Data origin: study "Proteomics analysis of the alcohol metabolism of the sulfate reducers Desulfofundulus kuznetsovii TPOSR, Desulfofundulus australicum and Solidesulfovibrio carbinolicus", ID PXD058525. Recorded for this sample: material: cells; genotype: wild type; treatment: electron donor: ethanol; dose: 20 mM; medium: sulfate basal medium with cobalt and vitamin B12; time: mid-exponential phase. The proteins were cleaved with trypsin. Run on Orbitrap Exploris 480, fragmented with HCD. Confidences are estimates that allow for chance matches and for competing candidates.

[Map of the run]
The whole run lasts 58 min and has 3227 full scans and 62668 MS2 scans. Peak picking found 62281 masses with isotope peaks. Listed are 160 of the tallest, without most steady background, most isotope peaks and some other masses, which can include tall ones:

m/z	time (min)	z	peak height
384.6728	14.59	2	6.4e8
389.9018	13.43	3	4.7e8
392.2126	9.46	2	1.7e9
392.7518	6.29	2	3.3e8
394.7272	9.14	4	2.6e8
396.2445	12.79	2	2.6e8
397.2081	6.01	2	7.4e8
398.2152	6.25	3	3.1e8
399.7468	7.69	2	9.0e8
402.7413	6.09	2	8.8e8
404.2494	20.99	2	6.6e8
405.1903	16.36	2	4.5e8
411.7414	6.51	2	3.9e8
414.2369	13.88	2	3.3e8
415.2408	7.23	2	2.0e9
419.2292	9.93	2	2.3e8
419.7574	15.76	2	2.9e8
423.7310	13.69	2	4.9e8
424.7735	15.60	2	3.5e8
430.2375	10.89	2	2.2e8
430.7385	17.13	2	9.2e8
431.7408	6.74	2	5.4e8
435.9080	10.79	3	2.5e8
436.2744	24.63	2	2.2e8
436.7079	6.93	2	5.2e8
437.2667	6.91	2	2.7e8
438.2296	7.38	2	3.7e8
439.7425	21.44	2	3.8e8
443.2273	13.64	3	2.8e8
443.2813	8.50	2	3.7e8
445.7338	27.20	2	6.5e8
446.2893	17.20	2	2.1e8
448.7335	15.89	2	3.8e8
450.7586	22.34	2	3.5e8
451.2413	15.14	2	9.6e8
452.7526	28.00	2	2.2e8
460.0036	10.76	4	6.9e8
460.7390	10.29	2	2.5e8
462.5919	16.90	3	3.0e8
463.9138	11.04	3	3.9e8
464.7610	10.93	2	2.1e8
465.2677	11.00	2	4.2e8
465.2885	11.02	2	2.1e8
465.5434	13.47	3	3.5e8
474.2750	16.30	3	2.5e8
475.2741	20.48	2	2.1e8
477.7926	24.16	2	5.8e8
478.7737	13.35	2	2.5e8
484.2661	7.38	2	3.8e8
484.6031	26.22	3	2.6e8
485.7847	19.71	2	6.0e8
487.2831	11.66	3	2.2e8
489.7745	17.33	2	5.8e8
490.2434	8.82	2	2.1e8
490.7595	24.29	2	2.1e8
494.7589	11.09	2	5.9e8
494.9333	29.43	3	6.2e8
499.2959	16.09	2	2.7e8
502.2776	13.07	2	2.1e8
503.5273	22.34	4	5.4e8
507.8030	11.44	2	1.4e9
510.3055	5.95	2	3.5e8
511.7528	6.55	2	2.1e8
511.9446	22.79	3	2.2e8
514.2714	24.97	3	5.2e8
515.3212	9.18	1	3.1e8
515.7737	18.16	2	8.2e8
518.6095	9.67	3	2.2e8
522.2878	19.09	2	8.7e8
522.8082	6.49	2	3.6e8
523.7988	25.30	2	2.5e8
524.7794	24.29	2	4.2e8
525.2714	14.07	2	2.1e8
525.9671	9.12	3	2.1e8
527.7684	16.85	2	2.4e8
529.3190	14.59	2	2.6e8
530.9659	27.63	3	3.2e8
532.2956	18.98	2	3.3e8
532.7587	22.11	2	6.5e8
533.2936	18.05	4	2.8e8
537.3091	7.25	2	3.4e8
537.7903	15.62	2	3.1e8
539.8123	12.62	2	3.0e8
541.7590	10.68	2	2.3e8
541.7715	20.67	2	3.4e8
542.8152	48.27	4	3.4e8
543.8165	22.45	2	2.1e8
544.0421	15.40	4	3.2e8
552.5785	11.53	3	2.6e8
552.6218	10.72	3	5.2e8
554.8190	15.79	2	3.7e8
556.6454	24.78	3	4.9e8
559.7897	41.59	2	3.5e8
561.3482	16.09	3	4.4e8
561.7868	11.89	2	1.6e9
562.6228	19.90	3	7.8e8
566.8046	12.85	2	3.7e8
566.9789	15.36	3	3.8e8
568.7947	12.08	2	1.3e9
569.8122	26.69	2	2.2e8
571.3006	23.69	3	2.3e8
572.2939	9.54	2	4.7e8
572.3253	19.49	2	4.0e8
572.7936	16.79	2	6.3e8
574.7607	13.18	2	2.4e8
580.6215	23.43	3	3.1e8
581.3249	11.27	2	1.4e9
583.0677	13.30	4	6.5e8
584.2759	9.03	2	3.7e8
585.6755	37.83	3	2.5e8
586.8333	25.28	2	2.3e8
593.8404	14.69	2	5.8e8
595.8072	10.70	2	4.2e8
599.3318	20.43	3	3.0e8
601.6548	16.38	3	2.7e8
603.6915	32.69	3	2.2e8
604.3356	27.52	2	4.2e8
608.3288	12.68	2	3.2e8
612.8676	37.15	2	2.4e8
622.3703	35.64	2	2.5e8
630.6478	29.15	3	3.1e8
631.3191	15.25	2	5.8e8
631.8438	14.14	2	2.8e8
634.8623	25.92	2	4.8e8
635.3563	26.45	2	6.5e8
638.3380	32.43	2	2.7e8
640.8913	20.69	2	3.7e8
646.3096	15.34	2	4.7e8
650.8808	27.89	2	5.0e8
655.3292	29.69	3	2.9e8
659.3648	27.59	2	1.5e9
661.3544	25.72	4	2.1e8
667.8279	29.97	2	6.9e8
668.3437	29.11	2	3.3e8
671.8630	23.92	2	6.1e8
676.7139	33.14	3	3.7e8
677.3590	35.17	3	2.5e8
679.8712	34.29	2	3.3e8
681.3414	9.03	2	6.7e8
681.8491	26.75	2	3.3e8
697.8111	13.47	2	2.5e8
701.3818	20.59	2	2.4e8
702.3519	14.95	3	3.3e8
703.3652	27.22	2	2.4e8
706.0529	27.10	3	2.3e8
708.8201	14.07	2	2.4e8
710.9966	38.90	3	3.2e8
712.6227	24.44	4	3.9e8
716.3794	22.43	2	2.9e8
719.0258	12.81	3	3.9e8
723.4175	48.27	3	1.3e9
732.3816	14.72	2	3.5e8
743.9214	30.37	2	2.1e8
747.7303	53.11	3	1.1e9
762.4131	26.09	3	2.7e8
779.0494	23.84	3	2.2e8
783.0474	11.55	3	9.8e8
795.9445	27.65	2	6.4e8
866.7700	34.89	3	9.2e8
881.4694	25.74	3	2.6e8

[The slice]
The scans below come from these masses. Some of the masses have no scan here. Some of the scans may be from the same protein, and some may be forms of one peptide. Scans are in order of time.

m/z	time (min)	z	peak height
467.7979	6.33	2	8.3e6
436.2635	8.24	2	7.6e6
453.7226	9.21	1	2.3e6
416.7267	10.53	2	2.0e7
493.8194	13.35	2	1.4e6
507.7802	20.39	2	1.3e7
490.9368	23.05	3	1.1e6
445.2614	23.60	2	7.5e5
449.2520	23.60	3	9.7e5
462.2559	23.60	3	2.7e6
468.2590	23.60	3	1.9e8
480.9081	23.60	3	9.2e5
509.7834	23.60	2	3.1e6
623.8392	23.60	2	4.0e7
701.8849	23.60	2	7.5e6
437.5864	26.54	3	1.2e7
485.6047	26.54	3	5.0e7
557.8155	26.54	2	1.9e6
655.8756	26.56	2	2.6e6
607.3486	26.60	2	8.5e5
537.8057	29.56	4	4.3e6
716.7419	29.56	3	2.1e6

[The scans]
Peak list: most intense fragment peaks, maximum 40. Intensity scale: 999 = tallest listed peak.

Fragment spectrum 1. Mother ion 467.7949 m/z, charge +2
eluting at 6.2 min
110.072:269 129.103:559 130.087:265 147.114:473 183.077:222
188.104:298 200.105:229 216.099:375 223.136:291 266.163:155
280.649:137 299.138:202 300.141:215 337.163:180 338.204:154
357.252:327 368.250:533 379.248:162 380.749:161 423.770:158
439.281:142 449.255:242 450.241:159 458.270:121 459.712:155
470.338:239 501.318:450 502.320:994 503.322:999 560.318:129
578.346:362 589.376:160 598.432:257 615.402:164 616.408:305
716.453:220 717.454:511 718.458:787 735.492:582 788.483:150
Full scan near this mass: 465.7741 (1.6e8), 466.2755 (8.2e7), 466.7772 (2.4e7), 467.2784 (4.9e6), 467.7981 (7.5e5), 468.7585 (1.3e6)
Annotated peaks: 147.114 is y1, 357.252 is y3, 470.338 is y4, 598.432 is y5, 735.492 is y6, 368.250 is y6++, 200.105 is b2, 337.163 is b3, 578.346 is b5, 338.204 is b6++, 788.483 is b7, 129.103 is y1-H2O, 130.087 is y1-NH3, 423.770 is y7-NH3++, 183.077 is b2-NH3, 266.163 is internal HK, 379.248 is internal HKL, 110.072 is immonium H
Call: AQHKLPIK (fairly high)
Protein: Large ribosomal subunit protein uL16 (rplP, A0A4P6HNT5, Solidesulfovibrio carbinolicus)

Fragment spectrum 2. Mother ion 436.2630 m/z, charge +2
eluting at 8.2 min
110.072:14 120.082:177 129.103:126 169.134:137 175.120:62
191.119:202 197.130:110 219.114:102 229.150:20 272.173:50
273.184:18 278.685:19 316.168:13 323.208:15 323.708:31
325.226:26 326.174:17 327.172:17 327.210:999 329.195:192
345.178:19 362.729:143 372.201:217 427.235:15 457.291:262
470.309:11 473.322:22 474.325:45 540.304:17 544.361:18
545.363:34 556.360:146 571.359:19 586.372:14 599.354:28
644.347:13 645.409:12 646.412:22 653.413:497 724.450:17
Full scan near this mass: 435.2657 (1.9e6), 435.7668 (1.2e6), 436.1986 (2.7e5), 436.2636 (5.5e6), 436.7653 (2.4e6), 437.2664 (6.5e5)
Annotated peaks: 175.120 is y1, 329.195 is y3, 457.291 is y4, 229.150 is y4++, 556.360 is y5, 278.685 is y5++, 653.413 is y6, 327.210 is y6++, 724.450 is y7, 362.729 is y7++, 219.114 is b2, 316.168 is b3, 272.173 is b5++, 191.119 is a2, 169.134 is internal PV-CO, 197.130 is internal PV, 325.226 is internal PVK, 120.082 is immonium F
Call: FAPVKPGR (high)
Protein: Large ribosomal subunit protein uL16 (rplP, A0A4P6HNT5, Solidesulfovibrio carbinolicus)

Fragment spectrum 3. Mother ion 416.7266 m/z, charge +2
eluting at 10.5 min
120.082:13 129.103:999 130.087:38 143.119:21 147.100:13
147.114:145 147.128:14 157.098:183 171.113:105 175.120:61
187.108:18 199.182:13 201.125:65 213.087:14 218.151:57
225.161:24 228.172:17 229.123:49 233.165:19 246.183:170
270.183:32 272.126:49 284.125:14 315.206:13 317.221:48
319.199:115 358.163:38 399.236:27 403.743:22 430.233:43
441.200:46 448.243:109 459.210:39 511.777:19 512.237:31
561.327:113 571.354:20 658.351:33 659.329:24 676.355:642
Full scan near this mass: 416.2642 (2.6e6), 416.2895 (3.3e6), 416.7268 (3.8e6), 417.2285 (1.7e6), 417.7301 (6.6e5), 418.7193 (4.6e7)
Annotated peaks: 147.114 is y1, 218.151 is y2, 319.199 is y3, 448.243 is y4, 561.327 is y5, 676.355 is y6, 157.098 is b2, 272.126 is b3, 130.087 is y1-NH3, 201.125 is y2-NH3, 430.233 is y4-H2O, 658.351 is y6-H2O, 659.329 is y6-NH3, 129.103 is a2, 358.163 is internal DIE, 459.210 is internal DIET
Call: GVDIETAK (high)
Protein: Large ribosomal subunit protein uL16 (rplP, A0A4P6HNT5, Solidesulfovibrio carbinolicus)

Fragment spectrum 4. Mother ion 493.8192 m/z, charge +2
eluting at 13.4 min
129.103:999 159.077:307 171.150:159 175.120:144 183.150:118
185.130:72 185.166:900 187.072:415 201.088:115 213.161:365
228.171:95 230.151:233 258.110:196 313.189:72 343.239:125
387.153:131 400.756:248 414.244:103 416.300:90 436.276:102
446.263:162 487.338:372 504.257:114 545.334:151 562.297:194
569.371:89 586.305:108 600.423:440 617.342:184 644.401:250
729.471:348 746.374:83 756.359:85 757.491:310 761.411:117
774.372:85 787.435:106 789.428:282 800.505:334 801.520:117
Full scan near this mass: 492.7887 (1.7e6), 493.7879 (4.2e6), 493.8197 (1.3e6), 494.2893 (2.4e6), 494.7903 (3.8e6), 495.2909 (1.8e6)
Annotated peaks: 446.263 is y4, 545.334 is y5, 644.401 is y6, 757.491 is y7, 230.151 is b2, 343.239 is b3
Call: TKIVVKEGL (medium)
Protein: Large ribosomal subunit protein uL16 (rplP, A0A4P6HNT5, Solidesulfovibrio carbinolicus), if the peptide is right

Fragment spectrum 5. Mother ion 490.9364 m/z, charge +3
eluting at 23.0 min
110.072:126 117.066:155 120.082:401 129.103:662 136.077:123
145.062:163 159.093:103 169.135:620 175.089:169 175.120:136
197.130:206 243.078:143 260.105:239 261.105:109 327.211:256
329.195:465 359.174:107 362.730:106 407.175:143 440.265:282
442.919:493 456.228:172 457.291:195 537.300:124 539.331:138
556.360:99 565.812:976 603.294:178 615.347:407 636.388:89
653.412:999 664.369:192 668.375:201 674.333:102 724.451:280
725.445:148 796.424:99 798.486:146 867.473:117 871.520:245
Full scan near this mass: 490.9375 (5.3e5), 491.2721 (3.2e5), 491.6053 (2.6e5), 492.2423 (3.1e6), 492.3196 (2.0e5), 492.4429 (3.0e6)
Relative to scan 2, this peptide measures about 599.28 Da heavier. Shared peaks include scan 2's y1, y3, y4, y5, y6, y6++, y7 and y7++.
Annotated peaks: 175.120 is y1, 329.195 is y3, 457.291 is y4, 556.360 is y5, 653.412 is y6, 327.211 is y6++, 724.451 is y7, 362.730 is y7++, 871.520 is y8, 537.300 is y9++, 565.812 is y10++, 615.347 is y11++, 442.919 is y12+++, 145.062 is b2, 440.265 is y4-NH3, 539.331 is y5-NH3, 636.388 is y6-NH3, 117.066 is a2, 169.135 is internal PV-CO, 197.130 is internal PV, 260.105 is internal GW[Oxidation], 359.174 is internal VGW[Oxidation], 407.175 is internal GW[Oxidation]F, 456.228 is internal PVGW[Oxidation], 603.294 is internal PVGW[Oxidation]F, 674.333 is internal PVGW[Oxidation]FA, 120.082 is immonium F, 159.093 is immonium W
Call: GSPVGW[Oxidation]FAPVKPGR (fairly high)
Protein: Large ribosomal subunit protein uL16 (rplP, A0A4P6HNT5, Solidesulfovibrio carbinolicus)

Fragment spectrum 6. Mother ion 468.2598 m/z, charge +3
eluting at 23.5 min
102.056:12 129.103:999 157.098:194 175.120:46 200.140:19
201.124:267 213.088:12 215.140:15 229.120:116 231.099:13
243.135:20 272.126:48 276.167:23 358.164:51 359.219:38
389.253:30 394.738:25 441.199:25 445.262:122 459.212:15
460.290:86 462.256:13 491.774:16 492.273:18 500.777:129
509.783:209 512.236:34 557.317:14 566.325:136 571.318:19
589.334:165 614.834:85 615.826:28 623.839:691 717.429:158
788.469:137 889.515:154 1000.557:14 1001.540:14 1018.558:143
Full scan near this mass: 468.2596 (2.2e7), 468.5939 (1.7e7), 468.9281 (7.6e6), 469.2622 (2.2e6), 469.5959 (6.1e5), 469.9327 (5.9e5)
Compared with scan 3, the neutral mass is about 570.32 Da heavier. The peaks in common include scan 3's b2 and b3. Moved by the same mass: scan 3's y1 to 717.429 (y6 here), y2 to 788.469 (y7 here), y3 to 889.515 (y8 here), y4 to 1018.558 (y9 here).
Annotated peaks: 175.120 is y1, 276.167 is y2, 389.253 is y3, 460.290 is y4, 589.334 is y5, 717.429 is y6, 359.219 is y6++, 788.469 is y7, 394.738 is y7++, 889.515 is y8, 445.262 is y8++, 1018.558 is y9, 509.783 is y9++, 566.325 is y10++, 623.839 is y11++, 157.098 is b2, 272.126 is b3, 614.834 is b12++, 571.318 is y5-H2O, 1000.557 is y9-H2O, 1001.540 is y9-NH3, 500.777 is y9-H2O++, 557.317 is y10-H2O++, 129.103 is a2, 462.256 is precursor-H2O+++, 200.140 is internal AK, 201.124 is internal DI-CO, 213.088 is internal ET-H2O, 215.140 is internal LT, 229.120 is internal DI, 231.099 is internal ET, 243.135 is internal IE, 358.164 is internal DIE, 459.212 is internal DIET, 102.056 is immonium E
Call: GVDIETAKEALTR (high)
Protein: Large ribosomal subunit protein uL16 (rplP, A0A4P6HNT5, Solidesulfovibrio carbinolicus)

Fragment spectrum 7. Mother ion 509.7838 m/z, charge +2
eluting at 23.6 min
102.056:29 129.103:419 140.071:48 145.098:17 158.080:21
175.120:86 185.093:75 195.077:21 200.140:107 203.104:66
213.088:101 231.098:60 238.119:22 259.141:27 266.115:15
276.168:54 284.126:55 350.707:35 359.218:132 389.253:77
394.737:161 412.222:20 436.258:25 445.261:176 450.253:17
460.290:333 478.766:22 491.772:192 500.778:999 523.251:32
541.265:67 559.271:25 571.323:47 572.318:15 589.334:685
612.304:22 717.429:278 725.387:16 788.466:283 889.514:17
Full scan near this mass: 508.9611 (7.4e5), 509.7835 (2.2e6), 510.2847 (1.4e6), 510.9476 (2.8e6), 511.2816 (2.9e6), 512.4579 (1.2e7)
Compared with scan 6, this peptide measures about 384.20 Da lighter. The two peak together, so the shorter may have broken off the longer in the ion source. Recurring here: scan 6's y4, y5, y6, y6++, y7, y7++, y8 and y8++.
Annotated peaks: 175.120 is y1, 276.168 is y2, 389.253 is y3, 460.290 is y4, 589.334 is y5, 717.429 is y6, 359.218 is y6++, 788.466 is y7, 394.737 is y7++, 889.514 is y8, 445.261 is y8++, 231.098 is b2, 559.271 is b5, 259.141 is y2-NH3, 571.323 is y5-H2O, 350.707 is y6-NH3++, 436.258 is y8-H2O++, 213.088 is b2-H2O, 284.126 is b3-H2O, 412.222 is b4-H2O, 541.265 is b5-H2O, 612.304 is b6-H2O, 725.387 is b7-H2O, 102.056 is a1, 203.104 is a2, 500.778 is precursor-H2O++, 200.140 is internal AK
Call: ETAKEALTR (high)
Protein: Large ribosomal subunit protein uL16 (rplP, A0A4P6HNT5, Solidesulfovibrio carbinolicus)

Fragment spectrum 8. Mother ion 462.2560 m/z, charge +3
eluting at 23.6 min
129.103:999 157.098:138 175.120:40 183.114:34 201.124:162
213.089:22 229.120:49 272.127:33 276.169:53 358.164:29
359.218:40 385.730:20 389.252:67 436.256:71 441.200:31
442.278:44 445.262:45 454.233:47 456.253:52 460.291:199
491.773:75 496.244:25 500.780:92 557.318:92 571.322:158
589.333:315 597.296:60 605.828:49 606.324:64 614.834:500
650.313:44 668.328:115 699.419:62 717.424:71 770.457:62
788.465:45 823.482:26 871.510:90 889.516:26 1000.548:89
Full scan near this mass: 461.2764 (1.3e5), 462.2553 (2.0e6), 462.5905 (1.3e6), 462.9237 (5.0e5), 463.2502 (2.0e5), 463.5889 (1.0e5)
Against scan 6, the neutral mass is about 18.01 Da lighter. The peaks in common include that scan's y1, y2, y3, y4, y5, y6, y6++ and y7. Moved by the same mass, divided by the ion's charge: scan 6's b12++ to 605.828, y8 to 871.510, y8++ to 436.256, y9 to 1000.548, y9++ to 500.780.
Annotated peaks: 175.120 is y1, 276.169 is y2, 389.252 is y3, 460.291 is y4, 589.333 is y5, 717.424 is y6, 359.218 is y6++, 788.465 is y7, 871.510 is y8, 436.256 is y8++, 1000.548 is y9, 500.780 is y9++, 557.318 is y10++, 614.834 is y11++, 157.098 is b2, 272.127 is b3, 597.296 is b6, 668.328 is b7, 605.828 is b12++, 442.278 is y4-H2O, 571.322 is y5-H2O, 699.419 is y6-H2O, 770.457 is y7-H2O, 385.730 is y7-H2O++, 491.773 is y9-H2O++, 606.324 is y11-NH3++, 496.244 is b5-H2O, 650.313 is b7-H2O, 454.233 is b9-H2O++, 129.103 is a2, 456.253 is precursor-H2O+++, 201.124 is internal DI-CO, 213.089 is internal ET[Dehydrated], 229.120 is internal DI, 358.164 is internal DIE, 441.200 is internal DIET[Dehydrated]
Call: GVDIET[Dehydrated]AKEALTR (low); or GVDIE[Dehydrated]TAKEALTR (very low)
These differ only in where the modification sits.
Protein: Large ribosomal subunit protein uL16 (rplP, A0A4P6HNT5, Solidesulfovibrio carbinolicus)

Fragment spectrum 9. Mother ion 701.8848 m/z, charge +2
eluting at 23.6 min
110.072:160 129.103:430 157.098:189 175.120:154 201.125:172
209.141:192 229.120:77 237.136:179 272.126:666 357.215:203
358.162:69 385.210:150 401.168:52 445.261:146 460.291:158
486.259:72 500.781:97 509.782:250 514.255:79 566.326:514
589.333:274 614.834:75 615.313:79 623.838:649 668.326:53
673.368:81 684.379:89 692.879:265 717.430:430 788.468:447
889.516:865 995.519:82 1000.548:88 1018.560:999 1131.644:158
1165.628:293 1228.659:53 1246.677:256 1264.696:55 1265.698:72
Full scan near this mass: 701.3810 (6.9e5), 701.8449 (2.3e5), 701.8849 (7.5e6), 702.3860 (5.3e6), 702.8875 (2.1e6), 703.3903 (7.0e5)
The same neutral mass as scan 6, in a different charge state and at about the same time. Shared peaks include that scan's y6, y7, y8, y8++, y9, y9++, y10++ and y11++.
Annotated peaks: 175.120 is y1, 460.291 is y4, 589.333 is y5, 717.430 is y6, 788.468 is y7, 889.516 is y8, 445.261 is y8++, 1018.560 is y9, 509.782 is y9++, 1131.644 is y10, 566.326 is y10++, 1246.677 is y11, 623.838 is y11++, 673.368 is y12++, 157.098 is b2, 272.126 is b3, 385.210 is b4, 514.255 is b5, 1228.659 is b12, 614.834 is b12++, 1000.548 is y9-H2O, 500.781 is y9-H2O++, 668.326 is b7-H2O, 129.103 is a2, 357.215 is a4, 486.259 is a5, 692.879 is precursor-H2O++, 201.125 is internal DI-CO, 229.120 is internal DI, 358.162 is internal DIE
Call: GVDIETAKEALTR (high)
Protein: Large ribosomal subunit protein uL16 (rplP, A0A4P6HNT5, Solidesulfovibrio carbinolicus)

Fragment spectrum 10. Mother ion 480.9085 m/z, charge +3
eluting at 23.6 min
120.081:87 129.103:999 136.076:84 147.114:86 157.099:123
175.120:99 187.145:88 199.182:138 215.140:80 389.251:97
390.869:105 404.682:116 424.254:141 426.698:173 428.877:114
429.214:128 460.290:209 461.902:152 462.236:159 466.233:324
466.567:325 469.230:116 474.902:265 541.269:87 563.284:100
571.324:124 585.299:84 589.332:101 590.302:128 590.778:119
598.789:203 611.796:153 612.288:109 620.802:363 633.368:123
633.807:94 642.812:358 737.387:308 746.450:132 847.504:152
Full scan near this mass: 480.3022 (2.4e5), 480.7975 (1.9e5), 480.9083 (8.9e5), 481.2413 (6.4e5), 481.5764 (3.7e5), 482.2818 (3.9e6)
Compared with scan 6, the neutral mass is about 37.95 Da heavier. The peaks in common include that scan's b2, y1, y3, y4 and y5. Moved by the same mass, divided by the ion's charge: scan 6's b12++ to 633.807, y10++ to 585.299, y11++ to 642.812.
Annotated peaks: 175.120 is y1, 389.251 is y3, 460.290 is y4, 589.332 is y5, 585.299 is y10++, 642.812 is y11++, 428.877 is y11+++, 461.902 is y12+++, 157.099 is b2, 426.698 is b8++, 633.807 is b12++, 571.324 is y5-H2O, 129.103 is a2, 474.902 is precursor-H2O+++, 429.214 is y11+++ 13C, 462.236 is y12+++ 13C
Call: GVDIETAKEALTR + a calcium ion in place of two protons (+37.947 Da) (site open) (fairly high)
Protein: Large ribosomal subunit protein uL16 (rplP, A0A4P6HNT5, Solidesulfovibrio carbinolicus)

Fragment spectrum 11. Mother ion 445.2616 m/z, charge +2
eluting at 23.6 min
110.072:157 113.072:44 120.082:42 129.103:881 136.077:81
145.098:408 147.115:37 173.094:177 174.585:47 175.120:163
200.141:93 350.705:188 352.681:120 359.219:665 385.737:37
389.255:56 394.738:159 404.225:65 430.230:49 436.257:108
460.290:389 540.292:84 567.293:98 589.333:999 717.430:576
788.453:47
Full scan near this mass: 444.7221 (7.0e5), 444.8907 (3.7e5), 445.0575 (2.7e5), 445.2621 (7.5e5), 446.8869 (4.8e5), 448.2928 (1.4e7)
Against scan 7, the neutral mass is about 129.04 Da lighter. The two peak together, so the shorter may have broken off the longer in the ion source. Shared peaks include scan 7's y1, y3, y4, y5, y6, y6++ and y7++. Shifted by that mass: scan 7's b5 to 430.230 (b4 here).
Annotated peaks: 175.120 is y1, 389.255 is y3, 460.290 is y4, 589.333 is y5, 717.430 is y6, 359.219 is y6++, 394.738 is y7++, 173.094 is b2, 430.230 is b4, 350.705 is y6-NH3++, 385.737 is y7-H2O++, 145.098 is a2, 436.257 is precursor-H2O++, 200.141 is internal AK
Call: TAKEALTR (high)
Protein: Large ribosomal subunit protein uL16 (rplP, A0A4P6HNT5, Solidesulfovibrio carbinolicus)

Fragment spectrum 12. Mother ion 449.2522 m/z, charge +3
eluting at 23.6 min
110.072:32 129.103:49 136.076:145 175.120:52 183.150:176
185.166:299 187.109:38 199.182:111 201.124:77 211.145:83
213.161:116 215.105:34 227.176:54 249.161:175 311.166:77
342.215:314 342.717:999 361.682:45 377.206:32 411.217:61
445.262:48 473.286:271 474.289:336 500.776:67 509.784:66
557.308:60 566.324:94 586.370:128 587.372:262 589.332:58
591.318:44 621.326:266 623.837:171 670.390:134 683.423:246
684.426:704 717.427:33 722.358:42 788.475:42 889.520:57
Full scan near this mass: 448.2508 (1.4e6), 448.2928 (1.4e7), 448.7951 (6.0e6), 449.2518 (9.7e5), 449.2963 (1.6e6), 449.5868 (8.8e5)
Compared with scan 9, the neutral mass is about 57.02 Da lighter. The two peak together, so the shorter may have broken off the longer in the ion source. Shared peaks include that scan's y5, y6, y7, y8, y8++, y9++, y10++ and y11++. Moved by the same mass: scan 9's b3 to 215.105 (b2 here).
Annotated peaks: 175.120 is y1, 589.332 is y5, 717.427 is y6, 788.475 is y7, 889.520 is y8, 445.262 is y8++, 509.784 is y9++, 566.324 is y10++, 623.837 is y11++, 215.105 is b2, 500.776 is y9-H2O++, 557.308 is y10-H2O++, 187.109 is a2
Call: VDIETAKEALTR (fairly high)
Protein: Large ribosomal subunit protein uL16 (rplP, A0A4P6HNT5, Solidesulfovibrio carbinolicus)

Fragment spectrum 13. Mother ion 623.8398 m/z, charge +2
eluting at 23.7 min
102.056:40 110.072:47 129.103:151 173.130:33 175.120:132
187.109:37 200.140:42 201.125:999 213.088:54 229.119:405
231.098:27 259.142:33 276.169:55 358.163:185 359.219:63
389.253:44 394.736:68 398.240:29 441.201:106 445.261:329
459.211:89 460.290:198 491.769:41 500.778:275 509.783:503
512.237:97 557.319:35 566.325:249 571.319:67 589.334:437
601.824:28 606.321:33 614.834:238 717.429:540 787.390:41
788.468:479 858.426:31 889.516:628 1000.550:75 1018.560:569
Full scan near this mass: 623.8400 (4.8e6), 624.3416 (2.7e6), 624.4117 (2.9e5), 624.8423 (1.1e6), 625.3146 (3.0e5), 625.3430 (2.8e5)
Against scan 12, the neutral mass is about 99.07 Da lighter. The two peak together, so the shorter may have broken off the longer in the ion source. Recurring here: that scan's y1, y5, y6, y7, y8, y8++, y9++ and y10++.
Annotated peaks: 175.120 is y1, 276.169 is y2, 389.253 is y3, 460.290 is y4, 589.334 is y5, 717.429 is y6, 359.219 is y6++, 788.468 is y7, 394.736 is y7++, 889.516 is y8, 445.261 is y8++, 1018.560 is y9, 509.783 is y9++, 566.325 is y10++, 229.119 is b2, 358.163 is b3, 459.211 is b4, 787.390 is b7, 858.426 is b8, 259.142 is y2-NH3, 571.319 is y5-H2O, 1000.550 is y9-H2O, 500.778 is y9-H2O++, 557.319 is y10-H2O++, 441.201 is b4-H2O, 512.237 is b5-H2O, 201.125 is a2, 614.834 is precursor-H2O++, 200.140 is internal AK, 213.088 is internal ET-H2O, 231.098 is internal ET, 102.056 is immonium E
Call: DIETAKEALTR (high)
Protein: Large ribosomal subunit protein uL16 (rplP, A0A4P6HNT5, Solidesulfovibrio carbinolicus)

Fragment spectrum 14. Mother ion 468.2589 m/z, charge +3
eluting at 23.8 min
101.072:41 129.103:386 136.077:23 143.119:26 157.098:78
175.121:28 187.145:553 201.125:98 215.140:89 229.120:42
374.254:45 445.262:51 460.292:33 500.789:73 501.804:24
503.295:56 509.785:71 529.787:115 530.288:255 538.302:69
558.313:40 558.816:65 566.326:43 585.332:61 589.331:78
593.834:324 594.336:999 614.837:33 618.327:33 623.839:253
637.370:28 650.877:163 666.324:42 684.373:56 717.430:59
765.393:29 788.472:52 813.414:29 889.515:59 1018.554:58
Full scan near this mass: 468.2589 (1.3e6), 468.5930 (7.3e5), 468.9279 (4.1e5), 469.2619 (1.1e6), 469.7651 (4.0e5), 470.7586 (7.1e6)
The same neutral mass as scan 9, at another charge and at about the same time. The peaks in common include that scan's y6, y7, y8, y8++, y9, y9++, y10++ and y11++.
Annotated peaks: 175.121 is y1, 460.292 is y4, 589.331 is y5, 717.430 is y6, 788.472 is y7, 889.515 is y8, 445.262 is y8++, 1018.554 is y9, 509.785 is y9++, 566.326 is y10++, 623.839 is y11++, 157.098 is b2, 614.837 is b12++, 129.103 is a2
Call: GVDIETAKEALTR (high)
Protein: Large ribosomal subunit protein uL16 (rplP, A0A4P6HNT5, Solidesulfovibrio carbinolicus)

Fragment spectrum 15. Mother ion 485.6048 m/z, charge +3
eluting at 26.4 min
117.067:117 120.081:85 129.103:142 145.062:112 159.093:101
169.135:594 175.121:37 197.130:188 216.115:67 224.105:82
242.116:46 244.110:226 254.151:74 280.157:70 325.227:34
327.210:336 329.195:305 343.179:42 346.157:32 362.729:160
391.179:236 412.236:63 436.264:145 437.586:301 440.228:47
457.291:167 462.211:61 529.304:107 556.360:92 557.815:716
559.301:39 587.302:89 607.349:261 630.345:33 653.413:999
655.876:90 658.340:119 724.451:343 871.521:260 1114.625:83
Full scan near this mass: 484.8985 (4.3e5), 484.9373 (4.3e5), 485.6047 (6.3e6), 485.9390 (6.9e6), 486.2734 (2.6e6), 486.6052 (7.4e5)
Compared with scan 5, this peptide measures about 15.99 Da lighter. Recurring here: scan 5's y3, y4, y5, y6, y6++, y7, y7++ and y8. Moved by the same mass, divided by the ion's charge: that scan's y9++ to 529.304, y10++ to 557.815, y11++ to 607.349, y12+++ to 437.586.
Annotated peaks: 175.121 is y1, 329.195 is y3, 457.291 is y4, 556.360 is y5, 653.413 is y6, 327.210 is y6++, 724.451 is y7, 362.729 is y7++, 871.521 is y8, 436.264 is y8++, 529.304 is y9++, 1114.625 is y10, 557.815 is y10++, 607.349 is y11++, 655.876 is y12++, 437.586 is y12+++, 145.062 is b2, 242.116 is b3, 224.105 is b3-H2O, 117.067 is a2, 169.135 is internal PV-CO, 197.130 is internal PV, 216.115 is internal GW-CO, 244.110 is internal GW, 254.151 is internal PVG, 325.227 is internal PVK, 343.179 is internal VGW, 391.179 is internal GWF, 587.302 is internal PVGWF, 658.340 is internal PVGWFA, 120.081 is immonium F, 159.093 is immonium W
Call: GSPVGWFAPVKPGR (high)
Protein: Large ribosomal subunit protein uL16 (rplP, A0A4P6HNT5, Solidesulfovibrio carbinolicus)

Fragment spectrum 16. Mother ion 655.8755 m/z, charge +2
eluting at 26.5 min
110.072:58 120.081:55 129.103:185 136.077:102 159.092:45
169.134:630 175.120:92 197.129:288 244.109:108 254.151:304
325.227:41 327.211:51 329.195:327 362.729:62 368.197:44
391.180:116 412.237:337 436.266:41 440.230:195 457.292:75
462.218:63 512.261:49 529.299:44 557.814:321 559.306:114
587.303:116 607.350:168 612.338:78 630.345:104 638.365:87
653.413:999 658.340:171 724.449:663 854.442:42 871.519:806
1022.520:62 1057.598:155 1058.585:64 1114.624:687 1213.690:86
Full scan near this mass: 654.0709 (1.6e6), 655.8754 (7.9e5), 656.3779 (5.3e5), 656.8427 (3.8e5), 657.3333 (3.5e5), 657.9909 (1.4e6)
Relative to scan 15, the neutral mass is about 144.06 Da lighter. The two peak together, so the shorter may have broken off the longer in the ion source. Shared peaks include that scan's y7, y7++, y8, y8++, y9++, y10, y10++ and y11++.
Annotated peaks: 175.120 is y1, 329.195 is y3, 457.292 is y4, 653.413 is y6, 327.211 is y6++, 724.449 is y7, 362.729 is y7++, 871.519 is y8, 436.266 is y8++, 1057.598 is y9, 529.299 is y9++, 1114.624 is y10, 557.814 is y10++, 1213.690 is y11, 607.350 is y11++, 197.129 is b2, 254.151 is b3, 440.230 is b4, 587.303 is b5, 658.340 is b6, 169.134 is a2, 412.237 is a4, 559.306 is a5, 630.345 is a6, 244.109 is internal GW, 325.227 is internal PVK, 391.180 is internal GWF, 462.218 is internal GWFA, 120.081 is immonium F, 159.092 is immonium W
Call: PVGWFAPVKPGR (high)
Protein: Large ribosomal subunit protein uL16 (rplP, A0A4P6HNT5, Solidesulfovibrio carbinolicus)

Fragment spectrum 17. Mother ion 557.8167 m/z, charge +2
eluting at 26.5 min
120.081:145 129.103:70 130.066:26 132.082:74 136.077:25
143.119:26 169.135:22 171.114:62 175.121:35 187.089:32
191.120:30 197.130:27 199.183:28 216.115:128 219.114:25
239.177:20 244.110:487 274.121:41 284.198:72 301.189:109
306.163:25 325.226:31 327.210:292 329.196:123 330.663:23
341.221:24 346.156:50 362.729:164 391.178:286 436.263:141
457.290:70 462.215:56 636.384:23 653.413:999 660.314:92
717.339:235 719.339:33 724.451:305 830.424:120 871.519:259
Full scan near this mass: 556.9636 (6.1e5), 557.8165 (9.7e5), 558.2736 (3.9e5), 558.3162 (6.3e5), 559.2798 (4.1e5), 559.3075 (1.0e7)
Against scan 16, this peptide measures about 196.12 Da lighter. The two peak together, so the shorter may have broken off the longer in the ion source. Shared peaks include that scan's y3, y4, y6, y6++, y7, y7++, y8 and y8++. Shifted by that mass: scan 16's b4 to 244.110 (b2 here), b5 to 391.178 (b3 here), b6 to 462.215 (b4 here).
Annotated peaks: 175.121 is y1, 329.196 is y3, 457.290 is y4, 653.413 is y6, 327.210 is y6++, 724.451 is y7, 362.729 is y7++, 871.519 is y8, 436.263 is y8++, 244.110 is b2, 391.178 is b3, 462.215 is b4, 636.384 is y6-NH3, 216.115 is a2, 169.135 is internal PV-CO, 191.120 is internal FA-CO, 197.130 is internal PV, 219.114 is internal FA, 325.226 is internal PVK, 120.081 is immonium F
Call: GWFAPVKPGR (high)
Protein: Large ribosomal subunit protein uL16 (rplP, A0A4P6HNT5, Solidesulfovibrio carbinolicus)

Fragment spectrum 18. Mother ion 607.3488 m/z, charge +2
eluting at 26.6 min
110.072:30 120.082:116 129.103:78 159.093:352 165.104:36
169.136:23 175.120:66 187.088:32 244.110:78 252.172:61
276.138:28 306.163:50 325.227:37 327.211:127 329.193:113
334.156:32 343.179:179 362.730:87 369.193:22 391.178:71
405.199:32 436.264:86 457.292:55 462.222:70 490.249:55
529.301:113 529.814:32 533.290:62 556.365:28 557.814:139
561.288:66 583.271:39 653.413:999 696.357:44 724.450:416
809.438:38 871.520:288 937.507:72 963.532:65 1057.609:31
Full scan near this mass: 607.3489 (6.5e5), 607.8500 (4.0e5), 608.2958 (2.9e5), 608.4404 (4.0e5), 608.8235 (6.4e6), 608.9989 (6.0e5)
Relative to scan 16, the neutral mass is about 97.05 Da lighter. Recurring here: scan 16's y6++, y7, y7++, y8, y8++, y9, y9++ and y10++. Shifted by that mass: scan 16's b4 to 343.179 (b3 here), b5 to 490.249 (b4 here), b6 to 561.288 (b5 here).
Annotated peaks: 175.120 is y1, 329.193 is y3, 457.292 is y4, 556.365 is y5, 653.413 is y6, 327.211 is y6++, 724.450 is y7, 362.730 is y7++, 871.520 is y8, 436.264 is y8++, 1057.609 is y9, 529.301 is y9++, 557.814 is y10++, 343.179 is b3, 490.249 is b4, 561.288 is b5, 129.103 is a2, 533.290 is a5, 244.110 is internal GW, 306.163 is internal WF-CO, 325.227 is internal PVK, 334.156 is internal WF, 391.178 is internal GWF, 120.082 is immonium F, 159.093 is immonium W
Call: VGWFAPVKPGR (high)
Protein: Large ribosomal subunit protein uL16 (rplP, A0A4P6HNT5, Solidesulfovibrio carbinolicus)

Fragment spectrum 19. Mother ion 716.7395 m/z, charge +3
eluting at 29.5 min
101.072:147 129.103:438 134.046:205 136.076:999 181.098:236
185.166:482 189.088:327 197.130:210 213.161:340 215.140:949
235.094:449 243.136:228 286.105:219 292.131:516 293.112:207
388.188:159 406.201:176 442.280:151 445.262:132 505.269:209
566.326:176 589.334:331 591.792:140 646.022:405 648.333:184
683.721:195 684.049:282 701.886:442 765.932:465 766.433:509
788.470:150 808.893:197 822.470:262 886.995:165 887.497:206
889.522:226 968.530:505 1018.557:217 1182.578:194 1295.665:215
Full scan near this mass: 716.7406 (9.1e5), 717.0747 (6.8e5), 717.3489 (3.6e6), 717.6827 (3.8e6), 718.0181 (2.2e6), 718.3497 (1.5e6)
Relative to scan 6, the neutral mass is about 745.44 Da heavier. The peaks in common include that scan's y5, y7, y8, y8++, y9 and y10++.
Annotated peaks: 589.334 is y5, 788.470 is y7, 889.522 is y8, 445.262 is y8++, 1018.557 is y9, 566.326 is y10++, 701.886 is y13++, 765.932 is y14++, 822.470 is y15++, 886.995 is y16++, 968.530 is y17++, 646.022 is y17+++, 683.721 is y18+++, 213.161 is b2, 505.269 is b4, 442.280 is y4-H2O, 185.166 is a2, 197.130 is internal LT-H2O, 215.140 is internal LT, 243.136 is internal EI, 388.188 is internal LYE-H2O, 406.201 is internal LYE, 136.076 is immonium Y, 766.433 is y14++ 13C, 887.497 is y16++ 13C
Call: VLYEIKGVDIETAKEALTR (high)
Protein: Large ribosomal subunit protein uL16 (rplP, A0A4P6HNT5, Solidesulfovibrio carbinolicus)

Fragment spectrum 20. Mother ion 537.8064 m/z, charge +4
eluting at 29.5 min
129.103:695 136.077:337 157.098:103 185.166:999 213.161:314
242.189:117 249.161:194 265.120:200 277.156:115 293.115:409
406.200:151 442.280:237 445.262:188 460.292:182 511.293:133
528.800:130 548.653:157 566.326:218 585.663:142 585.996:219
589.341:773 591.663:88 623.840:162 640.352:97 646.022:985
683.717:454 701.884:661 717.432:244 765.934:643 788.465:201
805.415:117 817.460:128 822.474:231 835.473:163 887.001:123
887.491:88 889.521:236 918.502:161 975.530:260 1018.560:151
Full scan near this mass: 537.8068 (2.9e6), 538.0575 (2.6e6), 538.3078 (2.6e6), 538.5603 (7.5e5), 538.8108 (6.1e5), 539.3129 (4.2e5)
Same neutral mass as scan 19, in a different charge state and at about the same time. Recurring here: that scan's y9, y10++, y13++, y14++, y15++, y16++, y17+++ and y18+++.
Annotated peaks: 460.292 is y4, 589.341 is y5, 717.432 is y6, 788.465 is y7, 889.521 is y8, 445.262 is y8++, 1018.560 is y9, 566.326 is y10++, 623.840 is y11++, 701.884 is y13++, 765.934 is y14++, 822.474 is y15++, 548.653 is y15+++, 887.001 is y16++, 591.663 is y16+++, 646.022 is y17+++, 683.717 is y18+++, 213.161 is b2, 442.280 is y4-H2O, 185.166 is a2, 129.103 is internal GV-CO, 157.098 is internal GV, 242.189 is internal IK, 249.161 is internal LY-CO, 265.120 is internal YE-CO, 277.156 is internal LY, 293.115 is internal YE, 406.200 is internal LYE, 136.077 is immonium Y
Call: VLYEIKGVDIETAKEALTR (high)
Protein: Large ribosomal subunit protein uL16 (rplP, A0A4P6HNT5, Solidesulfovibrio carbinolicus)

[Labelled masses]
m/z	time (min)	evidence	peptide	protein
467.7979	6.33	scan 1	AQHKLPIK	rplP
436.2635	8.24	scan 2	FAPVKPGR	rplP
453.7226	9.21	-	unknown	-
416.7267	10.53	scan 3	GVDIETAK	rplP
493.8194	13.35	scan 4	TKIVVKEGL (uncertain)	rplP, if the peptide is right
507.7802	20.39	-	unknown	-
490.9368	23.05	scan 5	GSPVGW[Oxidation]FAPVKPGR	rplP
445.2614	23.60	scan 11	TAKEALTR	rplP
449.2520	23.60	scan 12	VDIETAKEALTR	rplP
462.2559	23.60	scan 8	GVDIET[Dehydrated]AKEALTR (site uncertain)	rplP
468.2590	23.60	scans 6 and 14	GVDIETAKEALTR	rplP
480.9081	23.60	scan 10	GVDIETAKEALTR + a calcium ion in place of two protons (+37.947 Da) (site open)	rplP
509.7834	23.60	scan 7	ETAKEALTR	rplP
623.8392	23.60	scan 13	DIETAKEALTR	rplP
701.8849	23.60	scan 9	GVDIETAKEALTR	rplP
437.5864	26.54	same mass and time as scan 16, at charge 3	PVGWFAPVKPGR	rplP
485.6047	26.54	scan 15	GSPVGWFAPVKPGR	rplP
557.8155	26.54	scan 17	GWFAPVKPGR	rplP
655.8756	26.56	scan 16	PVGWFAPVKPGR	rplP
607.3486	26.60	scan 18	VGWFAPVKPGR	rplP
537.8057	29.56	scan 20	VLYEIKGVDIETAKEALTR	rplP
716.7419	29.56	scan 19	VLYEIKGVDIETAKEALTR	rplP

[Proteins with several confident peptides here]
- Scans 1, 2, 3, 5, 6, 7, 8, 9, 10, 11, 12, 13, 14, 15, 16, 17, 18, 19 and 20: 13 peptides of Large ribosomal subunit protein uL16 (rplP, A0A4P6HNT5, Solidesulfovibrio carbinolicus). These scans cover residues 88-128 of its 137 residues. Scan 4 may belong here too.